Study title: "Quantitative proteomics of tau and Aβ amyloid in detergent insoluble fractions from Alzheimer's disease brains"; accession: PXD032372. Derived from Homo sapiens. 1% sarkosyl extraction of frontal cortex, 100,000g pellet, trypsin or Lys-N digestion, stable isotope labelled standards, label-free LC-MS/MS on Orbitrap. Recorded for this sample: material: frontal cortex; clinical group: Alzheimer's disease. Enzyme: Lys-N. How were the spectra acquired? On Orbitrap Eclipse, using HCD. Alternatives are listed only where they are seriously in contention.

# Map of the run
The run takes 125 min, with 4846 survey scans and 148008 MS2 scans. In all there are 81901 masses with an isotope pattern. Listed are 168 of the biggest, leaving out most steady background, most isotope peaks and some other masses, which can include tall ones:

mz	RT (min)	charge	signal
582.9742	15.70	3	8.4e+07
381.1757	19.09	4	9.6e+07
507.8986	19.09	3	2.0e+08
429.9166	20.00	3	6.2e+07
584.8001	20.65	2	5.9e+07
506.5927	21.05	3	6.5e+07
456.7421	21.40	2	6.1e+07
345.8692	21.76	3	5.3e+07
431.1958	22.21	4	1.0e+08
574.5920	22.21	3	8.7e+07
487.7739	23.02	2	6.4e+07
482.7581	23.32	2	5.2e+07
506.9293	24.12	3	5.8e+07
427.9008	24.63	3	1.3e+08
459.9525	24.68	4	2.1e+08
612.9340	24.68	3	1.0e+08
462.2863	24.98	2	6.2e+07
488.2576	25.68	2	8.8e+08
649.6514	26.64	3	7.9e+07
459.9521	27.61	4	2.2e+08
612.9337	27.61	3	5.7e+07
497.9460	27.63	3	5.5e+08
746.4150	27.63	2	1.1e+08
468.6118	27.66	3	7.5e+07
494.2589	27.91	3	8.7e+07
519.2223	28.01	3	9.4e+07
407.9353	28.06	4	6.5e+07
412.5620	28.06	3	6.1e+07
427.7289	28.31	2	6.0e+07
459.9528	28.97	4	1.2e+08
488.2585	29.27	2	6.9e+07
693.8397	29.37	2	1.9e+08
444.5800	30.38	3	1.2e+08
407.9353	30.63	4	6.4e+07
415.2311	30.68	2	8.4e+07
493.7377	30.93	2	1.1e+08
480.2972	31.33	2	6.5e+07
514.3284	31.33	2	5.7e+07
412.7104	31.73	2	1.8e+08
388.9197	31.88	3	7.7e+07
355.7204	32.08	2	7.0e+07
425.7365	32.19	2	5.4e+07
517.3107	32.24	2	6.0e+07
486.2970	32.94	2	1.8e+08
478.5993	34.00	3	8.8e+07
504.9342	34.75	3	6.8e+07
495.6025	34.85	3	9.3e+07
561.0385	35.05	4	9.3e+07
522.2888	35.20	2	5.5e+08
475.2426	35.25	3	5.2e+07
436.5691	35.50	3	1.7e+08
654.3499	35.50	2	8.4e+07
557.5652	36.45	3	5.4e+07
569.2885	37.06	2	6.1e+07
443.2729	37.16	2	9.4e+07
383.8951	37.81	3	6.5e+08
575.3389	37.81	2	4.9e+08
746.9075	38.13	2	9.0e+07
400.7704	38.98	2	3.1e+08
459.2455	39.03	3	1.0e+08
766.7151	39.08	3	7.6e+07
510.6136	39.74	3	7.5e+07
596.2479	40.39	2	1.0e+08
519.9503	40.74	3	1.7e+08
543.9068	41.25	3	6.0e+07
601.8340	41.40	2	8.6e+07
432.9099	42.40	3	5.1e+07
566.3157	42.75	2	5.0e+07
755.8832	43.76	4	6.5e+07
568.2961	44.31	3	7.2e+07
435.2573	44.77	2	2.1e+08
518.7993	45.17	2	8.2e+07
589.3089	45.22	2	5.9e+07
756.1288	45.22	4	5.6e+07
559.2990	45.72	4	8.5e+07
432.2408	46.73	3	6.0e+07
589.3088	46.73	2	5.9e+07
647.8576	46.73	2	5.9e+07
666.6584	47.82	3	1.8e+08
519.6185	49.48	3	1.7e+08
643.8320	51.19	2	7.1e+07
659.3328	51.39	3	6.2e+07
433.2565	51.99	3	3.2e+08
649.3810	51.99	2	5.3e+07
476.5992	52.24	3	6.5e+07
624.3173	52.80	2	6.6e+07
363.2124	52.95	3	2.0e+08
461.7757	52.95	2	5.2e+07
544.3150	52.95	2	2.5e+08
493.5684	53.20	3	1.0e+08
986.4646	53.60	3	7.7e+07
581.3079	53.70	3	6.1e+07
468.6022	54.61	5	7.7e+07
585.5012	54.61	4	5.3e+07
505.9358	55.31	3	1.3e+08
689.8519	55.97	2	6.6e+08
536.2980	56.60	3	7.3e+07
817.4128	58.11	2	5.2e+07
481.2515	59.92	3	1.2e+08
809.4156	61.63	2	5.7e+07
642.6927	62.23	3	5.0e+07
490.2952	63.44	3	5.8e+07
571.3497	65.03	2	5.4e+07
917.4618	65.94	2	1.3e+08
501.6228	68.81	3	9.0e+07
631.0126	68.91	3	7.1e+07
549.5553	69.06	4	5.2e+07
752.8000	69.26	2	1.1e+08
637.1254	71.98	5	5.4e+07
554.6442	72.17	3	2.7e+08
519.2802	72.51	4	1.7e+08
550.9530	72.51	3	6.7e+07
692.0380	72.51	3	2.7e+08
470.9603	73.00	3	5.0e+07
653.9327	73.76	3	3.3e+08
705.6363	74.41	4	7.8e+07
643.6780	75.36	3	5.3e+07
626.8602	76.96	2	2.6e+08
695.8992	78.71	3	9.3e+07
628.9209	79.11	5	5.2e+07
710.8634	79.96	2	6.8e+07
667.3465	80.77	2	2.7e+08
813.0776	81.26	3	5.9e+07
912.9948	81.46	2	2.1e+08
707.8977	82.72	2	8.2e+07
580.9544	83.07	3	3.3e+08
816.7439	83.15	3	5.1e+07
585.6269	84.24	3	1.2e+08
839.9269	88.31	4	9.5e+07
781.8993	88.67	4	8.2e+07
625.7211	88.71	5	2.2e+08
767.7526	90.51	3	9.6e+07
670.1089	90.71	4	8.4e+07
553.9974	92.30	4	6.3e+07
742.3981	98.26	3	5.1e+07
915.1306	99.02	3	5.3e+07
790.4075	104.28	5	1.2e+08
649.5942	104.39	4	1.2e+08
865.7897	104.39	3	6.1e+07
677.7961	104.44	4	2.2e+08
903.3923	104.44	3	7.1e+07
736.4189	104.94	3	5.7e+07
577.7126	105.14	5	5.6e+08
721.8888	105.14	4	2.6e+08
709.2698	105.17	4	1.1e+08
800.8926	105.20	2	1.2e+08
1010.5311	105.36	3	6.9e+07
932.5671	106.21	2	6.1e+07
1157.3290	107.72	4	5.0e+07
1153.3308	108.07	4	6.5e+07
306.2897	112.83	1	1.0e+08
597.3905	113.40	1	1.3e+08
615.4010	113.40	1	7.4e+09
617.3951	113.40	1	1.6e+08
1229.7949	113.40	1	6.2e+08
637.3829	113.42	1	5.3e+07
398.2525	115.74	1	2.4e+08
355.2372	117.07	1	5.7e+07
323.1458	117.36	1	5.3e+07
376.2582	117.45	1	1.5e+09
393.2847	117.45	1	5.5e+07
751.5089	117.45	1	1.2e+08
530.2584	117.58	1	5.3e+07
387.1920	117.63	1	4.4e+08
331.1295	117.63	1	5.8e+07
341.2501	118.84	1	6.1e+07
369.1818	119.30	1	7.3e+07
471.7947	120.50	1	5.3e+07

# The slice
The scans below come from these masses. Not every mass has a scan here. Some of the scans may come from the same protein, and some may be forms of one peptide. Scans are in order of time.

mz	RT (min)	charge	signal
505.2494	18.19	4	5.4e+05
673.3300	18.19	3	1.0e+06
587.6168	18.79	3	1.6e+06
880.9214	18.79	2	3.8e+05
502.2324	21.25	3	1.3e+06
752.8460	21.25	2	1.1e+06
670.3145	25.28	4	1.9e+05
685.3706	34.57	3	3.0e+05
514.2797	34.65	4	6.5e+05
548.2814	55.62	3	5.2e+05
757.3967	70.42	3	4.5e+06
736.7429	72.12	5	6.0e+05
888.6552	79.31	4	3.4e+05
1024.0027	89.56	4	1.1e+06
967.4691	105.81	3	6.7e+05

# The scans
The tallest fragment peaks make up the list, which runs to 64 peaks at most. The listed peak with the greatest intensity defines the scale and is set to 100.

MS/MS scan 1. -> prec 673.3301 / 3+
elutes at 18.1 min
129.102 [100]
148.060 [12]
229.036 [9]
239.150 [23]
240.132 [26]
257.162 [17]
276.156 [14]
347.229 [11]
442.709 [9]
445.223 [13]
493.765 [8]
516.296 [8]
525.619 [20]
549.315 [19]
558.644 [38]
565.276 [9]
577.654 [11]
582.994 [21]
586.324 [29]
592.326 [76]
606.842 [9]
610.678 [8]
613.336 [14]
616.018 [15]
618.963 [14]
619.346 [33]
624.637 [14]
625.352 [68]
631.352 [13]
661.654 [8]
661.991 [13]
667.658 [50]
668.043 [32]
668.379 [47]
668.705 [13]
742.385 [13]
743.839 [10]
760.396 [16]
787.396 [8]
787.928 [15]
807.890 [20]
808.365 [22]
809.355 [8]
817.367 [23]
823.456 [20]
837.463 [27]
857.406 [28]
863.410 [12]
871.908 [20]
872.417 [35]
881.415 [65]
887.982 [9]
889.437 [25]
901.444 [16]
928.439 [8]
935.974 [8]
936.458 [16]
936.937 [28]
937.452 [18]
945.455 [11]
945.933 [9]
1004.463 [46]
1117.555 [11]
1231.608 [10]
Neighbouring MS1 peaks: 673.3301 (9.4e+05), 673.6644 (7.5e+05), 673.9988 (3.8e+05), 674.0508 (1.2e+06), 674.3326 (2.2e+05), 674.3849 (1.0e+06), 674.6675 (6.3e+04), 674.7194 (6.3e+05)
Best hit: KQKGSEENLDEAREQKE
ID confidence: high, 99%
Peaks accounted for: 148.060 (y1+), 239.150 (b2-H2O+), 240.132 (b2-NH3+), 257.162 (b2+), 276.156 (y2+), 442.709 (b8-NH3++), 445.223 (y7++), 565.276 (b10++), 667.658 (prec-NH3+++), 742.385 (y6-H2O+), 760.396 (y6+), 787.396 (b7+), 807.890 (b14++), 808.365 (y14-H2O++), 817.367 (y14++), 863.410 (b15-NH3++), 871.908 (b15++), 872.417 (y7-NH3+), 881.415 (y15++), 889.437 (y7+), 901.444 (b8+), 935.974 (b16++), 936.937 (y16-NH3++), 945.455 (y16++), 1004.463 (y8+), 1117.555 (y9+), 1231.608 (y10+)

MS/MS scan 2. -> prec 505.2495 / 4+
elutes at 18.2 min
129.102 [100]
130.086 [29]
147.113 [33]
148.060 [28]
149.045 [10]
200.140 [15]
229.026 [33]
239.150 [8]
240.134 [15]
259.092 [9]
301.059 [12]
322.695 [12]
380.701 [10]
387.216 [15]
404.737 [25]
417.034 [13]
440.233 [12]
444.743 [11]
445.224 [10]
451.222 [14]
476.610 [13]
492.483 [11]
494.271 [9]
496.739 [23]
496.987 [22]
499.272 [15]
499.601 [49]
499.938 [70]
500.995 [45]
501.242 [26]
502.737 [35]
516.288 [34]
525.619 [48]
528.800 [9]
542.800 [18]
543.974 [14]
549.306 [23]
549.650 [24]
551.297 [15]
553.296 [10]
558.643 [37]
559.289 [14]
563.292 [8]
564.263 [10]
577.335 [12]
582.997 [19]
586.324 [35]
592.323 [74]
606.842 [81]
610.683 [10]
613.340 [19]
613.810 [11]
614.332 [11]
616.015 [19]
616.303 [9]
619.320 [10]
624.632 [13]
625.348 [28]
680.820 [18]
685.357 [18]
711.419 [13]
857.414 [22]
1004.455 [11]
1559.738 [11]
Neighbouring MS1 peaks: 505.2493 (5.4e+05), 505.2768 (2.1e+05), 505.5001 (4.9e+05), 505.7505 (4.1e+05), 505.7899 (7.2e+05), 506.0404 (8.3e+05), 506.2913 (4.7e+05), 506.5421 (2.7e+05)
The same neutral mass as scan 1, in a different charge state and at about the same time. Shared peaks include scan 1's y1+, y7++ and y8+.
Best hit: KQKGSEENLDEAREQKE
ID confidence: fairly high, 90%
Peaks accounted for: 148.060 (y1+), 239.150 (b2-H2O+), 240.134 (b2-NH3+), 380.701 (y6++), 445.224 (y7++), 451.222 (b8++), 500.995 (prec-NH3++++), 501.242 (prec-NH3++++ M+1), 502.737 (y8++), 616.303 (y10++), 680.820 (y11++), 1004.455 (y8+)

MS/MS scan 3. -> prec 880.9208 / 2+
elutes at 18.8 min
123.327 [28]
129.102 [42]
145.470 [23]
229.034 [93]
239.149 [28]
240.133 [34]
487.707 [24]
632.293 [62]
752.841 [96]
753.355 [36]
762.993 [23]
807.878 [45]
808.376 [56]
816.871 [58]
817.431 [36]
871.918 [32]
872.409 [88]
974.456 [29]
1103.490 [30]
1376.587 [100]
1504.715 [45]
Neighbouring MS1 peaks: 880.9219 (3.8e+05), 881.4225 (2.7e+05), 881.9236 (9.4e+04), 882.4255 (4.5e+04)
Against scan 1, this peptide measures about 257.14 Da lighter. Shared peaks include that scan's b14++. Shifted by that mass, divided by the ion's charge: scan 1's y7+ to 632.293 (y5+ here), y10+ to 974.456 (y8+ here), y15++ to 752.841 (y13++ here), y16++ to 816.871 (y14++ here).
Best hit: KQKGSEENLDEAREQ
ID confidence: high, 99%
Peaks accounted for: 239.149 (b2-H2O+), 240.133 (b2-NH3+), 632.293 (y5+), 752.841 (y13++), 807.878 (b14++), 808.376 (b14++ M+1), 816.871 (y14++), 871.918 (prec-H2O++), 872.409 (prec-NH3++), 974.456 (y8+), 1103.490 (y9+), 1376.587 (y12+)

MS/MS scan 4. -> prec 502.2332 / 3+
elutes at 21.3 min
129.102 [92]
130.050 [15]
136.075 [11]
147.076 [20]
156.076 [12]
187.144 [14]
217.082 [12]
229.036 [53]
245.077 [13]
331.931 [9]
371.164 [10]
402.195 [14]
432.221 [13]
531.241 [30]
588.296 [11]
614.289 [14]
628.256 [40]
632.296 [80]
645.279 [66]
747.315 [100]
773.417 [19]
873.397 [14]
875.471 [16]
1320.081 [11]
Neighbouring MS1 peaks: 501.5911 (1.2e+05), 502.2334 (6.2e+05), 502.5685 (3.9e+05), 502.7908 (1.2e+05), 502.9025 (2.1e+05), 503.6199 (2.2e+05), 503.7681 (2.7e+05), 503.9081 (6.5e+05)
Best hit: KGSEENLDEAREQ
ID confidence: high, 99%
Peaks accounted for: 130.050 (y1-NH3+), 147.076 (y1+), 217.082 (int. SE), 245.077 (int. DE), 402.195 (b4+), 432.221 (y3+), 531.241 (b5+), 614.289 (y5-H2O+), 628.256 (b6-NH3+), 632.296 (y5+), 645.279 (b6+), 747.315 (y6+), 873.397 (b8+)

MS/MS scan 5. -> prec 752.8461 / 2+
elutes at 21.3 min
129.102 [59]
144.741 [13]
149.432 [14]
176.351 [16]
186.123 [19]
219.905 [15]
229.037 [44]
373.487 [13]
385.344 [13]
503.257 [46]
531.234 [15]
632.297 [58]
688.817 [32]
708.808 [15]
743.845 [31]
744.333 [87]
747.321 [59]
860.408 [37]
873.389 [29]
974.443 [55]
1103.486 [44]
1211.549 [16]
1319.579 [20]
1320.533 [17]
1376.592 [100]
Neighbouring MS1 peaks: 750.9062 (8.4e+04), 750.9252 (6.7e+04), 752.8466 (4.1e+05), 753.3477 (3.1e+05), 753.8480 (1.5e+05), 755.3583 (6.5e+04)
The same neutral mass as scan 4, at another charge and at about the same time. Shared peaks include scan 4's b5+, b8+, y5+ and y6+.
Best hit: KGSEENLDEAREQ
ID confidence: high, 99%
Peaks accounted for: 186.123 (b2+), 503.257 (y4+), 531.234 (b5+), 632.297 (y5+), 743.845 (prec-H2O++), 744.333 (prec-NH3++), 747.321 (y6+), 860.408 (y7+), 873.389 (b8+), 974.443 (y8+), 1103.486 (y9+), 1211.549 (b11-H2O+), 1319.579 (y11+), 1376.592 (y12+)

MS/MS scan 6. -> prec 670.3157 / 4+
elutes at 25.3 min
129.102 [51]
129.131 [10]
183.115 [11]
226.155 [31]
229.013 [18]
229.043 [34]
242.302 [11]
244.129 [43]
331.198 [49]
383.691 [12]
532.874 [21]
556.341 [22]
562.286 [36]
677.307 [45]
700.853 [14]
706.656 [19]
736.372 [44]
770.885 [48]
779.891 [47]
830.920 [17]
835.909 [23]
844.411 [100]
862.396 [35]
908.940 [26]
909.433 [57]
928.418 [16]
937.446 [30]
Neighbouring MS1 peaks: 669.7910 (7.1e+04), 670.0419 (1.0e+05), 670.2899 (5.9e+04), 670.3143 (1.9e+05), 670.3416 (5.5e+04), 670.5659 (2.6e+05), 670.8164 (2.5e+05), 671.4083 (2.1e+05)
Best hit: KTRWLNSGRGDEASEEGQN[+0.9840]GSSPKS
ID confidence: fairly high, 90%
Peaks accounted for: 226.155 (int. PK), 244.129 (y5-H2O++), 331.198 (y3+), 562.286 (y6+), 677.307 (y7+), 700.853 (b12++), 736.372 (b13++), 770.885 (b14-H2O++), 779.891 (b14++), 835.909 (b15-NH3++), 844.411 (b15++), 862.396 (y9+), 908.940 (b16++), 937.446 (b17++)

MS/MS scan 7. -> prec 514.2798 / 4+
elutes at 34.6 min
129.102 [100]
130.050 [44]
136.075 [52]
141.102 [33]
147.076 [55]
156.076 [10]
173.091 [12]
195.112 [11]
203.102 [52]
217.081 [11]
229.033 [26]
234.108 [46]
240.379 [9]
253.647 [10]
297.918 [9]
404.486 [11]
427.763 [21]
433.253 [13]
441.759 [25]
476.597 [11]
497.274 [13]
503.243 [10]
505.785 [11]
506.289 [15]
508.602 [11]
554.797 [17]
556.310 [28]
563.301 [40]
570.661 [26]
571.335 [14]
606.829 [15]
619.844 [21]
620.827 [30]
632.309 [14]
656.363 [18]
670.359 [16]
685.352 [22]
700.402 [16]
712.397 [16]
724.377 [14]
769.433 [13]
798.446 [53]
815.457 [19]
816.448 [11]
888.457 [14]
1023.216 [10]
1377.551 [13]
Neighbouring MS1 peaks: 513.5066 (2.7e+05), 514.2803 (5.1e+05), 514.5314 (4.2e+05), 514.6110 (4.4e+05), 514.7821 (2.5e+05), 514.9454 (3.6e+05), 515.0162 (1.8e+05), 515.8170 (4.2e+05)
Best hit: KIREQNLQDIKTAGPQSQ
ID confidence: fairly high, 90%
Peaks accounted for: 130.050 (y1-NH3+), 147.076 (y1+), 217.081 (y2-NH3+), 234.108 (y2+), 441.759 (b7++), 497.274 (b8-NH3++), 505.785 (b8++), 563.301 (b9++), 619.844 (b10++), 769.433 (b6+), 798.446 (b14++)

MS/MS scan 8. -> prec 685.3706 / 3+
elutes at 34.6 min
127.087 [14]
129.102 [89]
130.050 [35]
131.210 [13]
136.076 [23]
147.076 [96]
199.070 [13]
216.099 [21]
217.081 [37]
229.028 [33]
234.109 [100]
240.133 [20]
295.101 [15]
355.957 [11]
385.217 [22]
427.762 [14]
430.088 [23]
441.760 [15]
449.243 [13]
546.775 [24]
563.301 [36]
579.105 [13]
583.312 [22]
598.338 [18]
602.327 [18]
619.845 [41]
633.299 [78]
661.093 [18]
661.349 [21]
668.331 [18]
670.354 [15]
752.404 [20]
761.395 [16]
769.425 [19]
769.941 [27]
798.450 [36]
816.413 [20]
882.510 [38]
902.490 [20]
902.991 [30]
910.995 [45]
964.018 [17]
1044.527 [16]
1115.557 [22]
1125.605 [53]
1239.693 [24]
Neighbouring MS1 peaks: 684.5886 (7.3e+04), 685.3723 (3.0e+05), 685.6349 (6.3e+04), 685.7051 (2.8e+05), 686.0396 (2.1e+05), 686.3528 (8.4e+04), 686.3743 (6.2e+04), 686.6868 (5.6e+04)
The same neutral mass as scan 7, in a different charge state and at about the same time. Shared peaks include scan 7's b6+, b7++, b9++, b10++, b14++, y1+ and y2+.
Best hit: KIREQNLQDIKTAGPQSQ
ID confidence: high, 99%
Peaks accounted for: 130.050 (y1-NH3+), 147.076 (y1+), 216.099 (y2-H2O+), 217.081 (y2-NH3+), 234.109 (y2+), 385.217 (b6++), 441.760 (b7++), 563.301 (b9++), 619.845 (b10++), 752.404 (b6-NH3+), 769.425 (b6+), 769.941 (b13++), 798.450 (b14++), 816.413 (y8+), 882.510 (b7+), 902.490 (b16-NH3++), 902.991 (b16-NH3++ M+1), 910.995 (b16++), 1044.527 (y10+), 1125.605 (b9+)

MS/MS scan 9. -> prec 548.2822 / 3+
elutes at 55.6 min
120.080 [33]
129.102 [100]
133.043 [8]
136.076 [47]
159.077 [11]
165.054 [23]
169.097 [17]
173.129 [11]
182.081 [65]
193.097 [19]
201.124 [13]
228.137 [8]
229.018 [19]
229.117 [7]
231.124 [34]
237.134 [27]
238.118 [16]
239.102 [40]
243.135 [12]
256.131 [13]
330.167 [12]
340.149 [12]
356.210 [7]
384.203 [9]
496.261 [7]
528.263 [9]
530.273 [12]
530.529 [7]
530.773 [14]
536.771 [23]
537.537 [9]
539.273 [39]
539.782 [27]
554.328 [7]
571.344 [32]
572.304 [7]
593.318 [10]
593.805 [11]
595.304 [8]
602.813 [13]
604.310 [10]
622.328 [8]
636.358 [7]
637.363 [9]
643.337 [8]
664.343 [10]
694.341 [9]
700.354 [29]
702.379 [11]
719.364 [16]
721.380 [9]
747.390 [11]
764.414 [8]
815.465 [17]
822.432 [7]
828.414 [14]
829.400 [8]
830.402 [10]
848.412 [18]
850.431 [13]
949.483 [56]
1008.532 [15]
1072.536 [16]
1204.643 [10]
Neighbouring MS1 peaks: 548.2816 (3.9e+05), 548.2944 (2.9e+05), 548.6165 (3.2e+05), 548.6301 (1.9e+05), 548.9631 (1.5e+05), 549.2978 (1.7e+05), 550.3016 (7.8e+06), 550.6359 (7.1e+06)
Best hit: KKYSDVEVPASVTGY
ID confidence: high, 99%
Peaks accounted for: 129.102 (b2++), 136.076 (imm. Y), 182.081 (y1+), 238.118 (int. PAS-H2O), 239.102 (y2+), 256.131 (int. PAS), 340.149 (y3+), 593.805 (b11-H2O++), 602.813 (b11++), 604.310 (b5-H2O+), 643.337 (b12-H2O++), 694.341 (y7+), 721.380 (b6+), 822.432 (a7+), 850.431 (b7+)

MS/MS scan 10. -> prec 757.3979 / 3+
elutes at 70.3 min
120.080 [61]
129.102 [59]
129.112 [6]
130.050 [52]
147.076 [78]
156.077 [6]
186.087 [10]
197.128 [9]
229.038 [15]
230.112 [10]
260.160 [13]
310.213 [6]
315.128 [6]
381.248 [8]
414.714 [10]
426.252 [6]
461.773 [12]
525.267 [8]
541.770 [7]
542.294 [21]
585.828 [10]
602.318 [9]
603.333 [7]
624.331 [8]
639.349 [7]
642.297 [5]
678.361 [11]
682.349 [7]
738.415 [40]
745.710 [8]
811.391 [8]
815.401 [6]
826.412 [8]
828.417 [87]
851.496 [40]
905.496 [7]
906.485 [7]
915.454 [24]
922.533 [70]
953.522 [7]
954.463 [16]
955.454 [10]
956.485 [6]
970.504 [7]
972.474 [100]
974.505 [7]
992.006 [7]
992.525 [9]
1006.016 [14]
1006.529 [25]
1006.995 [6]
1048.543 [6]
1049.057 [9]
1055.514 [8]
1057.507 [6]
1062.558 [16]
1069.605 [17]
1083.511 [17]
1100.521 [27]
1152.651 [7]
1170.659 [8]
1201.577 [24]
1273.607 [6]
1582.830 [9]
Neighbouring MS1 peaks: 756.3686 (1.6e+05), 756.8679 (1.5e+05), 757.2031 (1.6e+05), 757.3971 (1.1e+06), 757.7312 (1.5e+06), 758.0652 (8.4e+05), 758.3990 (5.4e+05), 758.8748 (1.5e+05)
Best hit: KVANEPVLAFTQGSPERDALQ
ID confidence: high, 99%
Peaks accounted for: 120.080 (imm. F), 129.112 (imm. R), 130.050 (y1-NH3+), 147.076 (y1+), 186.087 (int. AN), 197.128 (int. PV), 230.112 (int. TQ), 260.160 (y2+), 310.213 (int. PVL), 315.128 (int. ANE), 381.248 (int. PVLA), 414.714 (y7++), 426.252 (b8++), 461.773 (b9++), 525.267 (b5-NH3+), 541.770 (y10-H2O++), 542.294 (b5+), 585.828 (b11++), 602.318 (y5+), 639.349 (b6+), 678.361 (b13++), 682.349 (int. PERDAL), 738.415 (b7+), 811.391 (y7-NH3+), 826.412 (b16-NH3++), 828.417 (y7+), 851.496 (b8+), 905.496 (b9-NH3+), 915.454 (y8+), 922.533 (b9+), 954.463 (y9-H2O+), 955.454 (y9-NH3+), 970.504 (b18++), 972.474 (y9+), 1006.016 (b19++), 1062.558 (b20++), 1069.605 (b10+), 1083.511 (y10-NH3+), 1100.521 (y10+), 1152.651 (b11-H2O+), 1170.659 (b11+), 1201.577 (y11+)

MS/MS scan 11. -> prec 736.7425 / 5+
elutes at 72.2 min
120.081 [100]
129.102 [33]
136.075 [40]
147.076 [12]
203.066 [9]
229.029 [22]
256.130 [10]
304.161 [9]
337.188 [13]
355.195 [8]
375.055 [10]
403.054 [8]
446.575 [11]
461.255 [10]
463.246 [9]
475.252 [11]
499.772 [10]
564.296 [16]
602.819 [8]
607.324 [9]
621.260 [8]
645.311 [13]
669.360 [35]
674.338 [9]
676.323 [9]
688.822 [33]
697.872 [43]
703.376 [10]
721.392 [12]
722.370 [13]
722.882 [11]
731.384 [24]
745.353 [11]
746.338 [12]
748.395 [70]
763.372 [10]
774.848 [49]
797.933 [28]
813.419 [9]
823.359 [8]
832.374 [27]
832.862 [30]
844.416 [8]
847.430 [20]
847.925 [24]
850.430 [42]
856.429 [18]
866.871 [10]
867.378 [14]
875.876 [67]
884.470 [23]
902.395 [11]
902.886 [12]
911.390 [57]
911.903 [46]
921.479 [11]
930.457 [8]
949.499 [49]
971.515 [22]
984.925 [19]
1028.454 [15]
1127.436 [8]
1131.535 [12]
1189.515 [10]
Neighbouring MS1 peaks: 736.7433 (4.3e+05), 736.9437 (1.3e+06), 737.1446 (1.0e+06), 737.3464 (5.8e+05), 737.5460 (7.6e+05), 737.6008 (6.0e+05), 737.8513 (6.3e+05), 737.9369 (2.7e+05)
Relative to scan 9, this peptide measures about 2036.85 Da heavier. The peaks in common include that scan's b2++, b6+, b7+ and b11++.
Best hit: KKYSDVEVPASVTGYSFASDGDSGTC[+57.0215]SPLRHSFQ
ID confidence: high, 99%
Peaks accounted for: 120.081 (imm. F), 129.102 (b2++), 136.075 (imm. Y), 147.076 (y1+), 203.066 (int. SD), 256.130 (int. PAS), 355.195 (int. VPAS), 475.252 (b8++), 602.819 (b11++), 645.311 (y11++), 674.338 (y5+), 688.822 (y12++), 703.376 (b6-H2O+), 721.392 (b6+), 722.370 (b14-H2O++), 722.882 (b14-NH3++), 731.384 (b14++), 746.338 (y13++), 774.848 (y14++), 823.359 (y15-H2O++), 832.374 (y15++), 847.430 (b16-H2O++), 847.925 (b16-NH3++), 850.430 (b7+), 856.429 (b16++), 866.871 (y16-H2O++), 867.378 (y16-NH3++), 875.876 (y16++), 884.470 (y7+), 902.395 (y17-H2O++), 902.886 (y17-NH3++), 911.390 (y17++), 949.499 (b8+), 971.515 (y8+), 984.925 (y18++), 1028.454 (y19++), 1131.535 (y9+)

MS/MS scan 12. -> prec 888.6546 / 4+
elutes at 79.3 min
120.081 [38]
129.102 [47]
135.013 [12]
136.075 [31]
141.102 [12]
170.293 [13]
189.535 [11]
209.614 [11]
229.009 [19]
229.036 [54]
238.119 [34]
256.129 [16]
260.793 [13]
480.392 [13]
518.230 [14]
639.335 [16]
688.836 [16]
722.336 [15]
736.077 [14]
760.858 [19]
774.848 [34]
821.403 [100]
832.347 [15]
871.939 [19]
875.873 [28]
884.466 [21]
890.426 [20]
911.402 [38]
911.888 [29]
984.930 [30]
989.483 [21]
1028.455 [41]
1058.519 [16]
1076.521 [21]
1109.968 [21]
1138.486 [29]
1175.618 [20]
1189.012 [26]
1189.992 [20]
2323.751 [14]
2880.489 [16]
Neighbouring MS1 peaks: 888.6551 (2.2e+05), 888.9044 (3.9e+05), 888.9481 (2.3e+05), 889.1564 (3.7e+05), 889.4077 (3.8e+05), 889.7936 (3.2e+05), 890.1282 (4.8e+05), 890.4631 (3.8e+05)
Compared with scan 11, the neutral mass is about 128.09 Da lighter. Shared peaks include scan 11's y7+, y12++, y14++, y16++, y17++, y18++ and y19++. Moved by the same mass: scan 11's b7+ to 722.336 (b6+ here), b8+ to 821.403 (b7+ here).
Best hit: KYSDVEVPASVTGYSFASDGDSGTC[+57.0215]SPLRHSFQ
ID confidence: high, 99%
Peaks accounted for: 120.081 (imm. F), 136.075 (imm. Y), 238.119 (int. PAS-H2O), 256.129 (int. PAS), 518.230 (y4+), 688.836 (y12++), 722.336 (b6+), 774.848 (y14++), 821.403 (b7+), 832.347 (y15++), 875.873 (y16++), 884.466 (y7+), 911.402 (y17++), 984.930 (y18++), 989.483 (b9+), 1028.455 (y19++), 1058.519 (b10-H2O+), 1076.521 (b10+), 1109.968 (y20++), 1138.486 (y21++), 1189.012 (y22++)

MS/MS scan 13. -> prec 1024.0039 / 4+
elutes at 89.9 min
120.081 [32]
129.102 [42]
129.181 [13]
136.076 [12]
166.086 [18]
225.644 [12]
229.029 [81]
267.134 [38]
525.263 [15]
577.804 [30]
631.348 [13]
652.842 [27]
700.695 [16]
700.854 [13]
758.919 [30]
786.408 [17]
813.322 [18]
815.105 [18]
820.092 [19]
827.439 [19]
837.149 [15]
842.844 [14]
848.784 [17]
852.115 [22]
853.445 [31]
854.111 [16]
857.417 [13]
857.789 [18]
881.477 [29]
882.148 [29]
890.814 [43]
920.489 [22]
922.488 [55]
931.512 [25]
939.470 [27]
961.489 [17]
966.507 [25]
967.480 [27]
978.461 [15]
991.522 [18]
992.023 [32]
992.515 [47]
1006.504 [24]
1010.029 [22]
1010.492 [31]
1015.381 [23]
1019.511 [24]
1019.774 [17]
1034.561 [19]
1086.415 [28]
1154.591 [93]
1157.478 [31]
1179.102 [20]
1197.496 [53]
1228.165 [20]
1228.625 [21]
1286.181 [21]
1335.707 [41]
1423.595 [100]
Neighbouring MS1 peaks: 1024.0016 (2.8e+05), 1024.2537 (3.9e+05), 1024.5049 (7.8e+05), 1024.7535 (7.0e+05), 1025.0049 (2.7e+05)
Best hit: KSPPDQPAVPHPPPSTPIKLEEDLVPEPTTGDDSDAATF
ID confidence: fairly high, 90%
Peaks accounted for: 120.081 (imm. F), 166.086 (y1+), 267.134 (y2+), 525.263 (b5+), 577.804 (b11++), 820.092 (b23+++), 857.789 (b24+++), 890.814 (b25+++), 920.489 (b9+), 922.488 (b18++), 1019.511 (prec-H2O++++), 1034.561 (b20-NH3++), 1154.591 (b11+), 1197.496 (y12+), 1286.181 (b24++), 1335.707 (b25++), 1423.595 (y14+)

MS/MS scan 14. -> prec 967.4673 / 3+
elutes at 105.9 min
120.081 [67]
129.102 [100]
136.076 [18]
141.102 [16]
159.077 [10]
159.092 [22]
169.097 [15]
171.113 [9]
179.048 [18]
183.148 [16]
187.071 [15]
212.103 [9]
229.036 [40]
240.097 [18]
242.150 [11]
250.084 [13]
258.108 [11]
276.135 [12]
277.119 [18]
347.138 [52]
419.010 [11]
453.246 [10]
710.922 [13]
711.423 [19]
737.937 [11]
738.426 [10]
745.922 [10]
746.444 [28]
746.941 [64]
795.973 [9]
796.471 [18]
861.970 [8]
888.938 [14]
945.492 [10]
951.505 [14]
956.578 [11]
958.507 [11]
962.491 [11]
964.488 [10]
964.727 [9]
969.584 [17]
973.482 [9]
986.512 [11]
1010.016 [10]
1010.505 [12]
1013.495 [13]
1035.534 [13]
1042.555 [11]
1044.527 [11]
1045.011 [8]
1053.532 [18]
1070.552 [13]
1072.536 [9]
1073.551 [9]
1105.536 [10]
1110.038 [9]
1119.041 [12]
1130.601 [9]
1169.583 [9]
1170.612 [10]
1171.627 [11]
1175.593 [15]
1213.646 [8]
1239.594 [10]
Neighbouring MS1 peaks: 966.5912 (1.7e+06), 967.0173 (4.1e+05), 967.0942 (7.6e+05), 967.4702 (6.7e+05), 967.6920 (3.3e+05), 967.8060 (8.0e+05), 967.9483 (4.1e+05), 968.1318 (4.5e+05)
Best hit: KRVSMILQSPAFC[+57.0215]EELESMIQEQF
ID confidence: fairly high, 90%
Peaks accounted for: 120.081 (imm. F), 276.135 (y2-H2O+), 277.119 (y2-NH3+), 888.938 (b15++), 945.492 (b16++), 956.578 (b8+), 1010.016 (b17++), 1044.527 (b18-H2O++), 1045.011 (b18-NH3++), 1053.532 (b18++), 1110.038 (b19-H2O++), 1119.041 (b19++), 1175.593 (b20++)

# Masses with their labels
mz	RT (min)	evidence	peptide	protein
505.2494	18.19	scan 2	KQKGSEENLDEAREQKE	ADD1
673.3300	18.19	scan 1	KQKGSEENLDEAREQKE	ADD1
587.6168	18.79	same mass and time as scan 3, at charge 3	KQKGSEENLDEAREQ	ADD1
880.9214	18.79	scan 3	KQKGSEENLDEAREQ	ADD1
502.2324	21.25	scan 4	KGSEENLDEAREQ	ADD1
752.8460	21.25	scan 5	KGSEENLDEAREQ	ADD1
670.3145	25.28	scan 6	KTRWLNSGRGDEASEEGQN[+0.9840]GSSPKS	ADD1
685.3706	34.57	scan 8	KIREQNLQDIKTAGPQSQ	ADD1
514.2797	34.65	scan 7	KIREQNLQDIKTAGPQSQ	ADD1
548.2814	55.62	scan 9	KKYSDVEVPASVTGY	ADD1
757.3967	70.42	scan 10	KVANEPVLAFTQGSPERDALQ	ALDH4A1
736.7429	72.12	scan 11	KKYSDVEVPASVTGYSFASDGDSGTC[+57.0215]SPLRHSFQ	ADD1
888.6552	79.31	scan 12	KYSDVEVPASVTGYSFASDGDSGTC[+57.0215]SPLRHSFQ	ADD1
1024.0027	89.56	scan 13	KSPPDQPAVPHPPPSTPIKLEEDLVPEPTTGDDSDAATF	ADD1
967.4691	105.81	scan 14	KRVSMILQSPAFC[+57.0215]EELESMIQEQF	ADD1

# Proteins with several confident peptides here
- Scans 1, 2, 3, 4, 5, 6, 7, 8, 9, 11, 12, 13 and 14: 10 peptides of Alpha-adducin (ADD1, P35611). These scans cover residues 56-79, 405-438, 444-468, 505-522 and 582-637 of its 737 residues.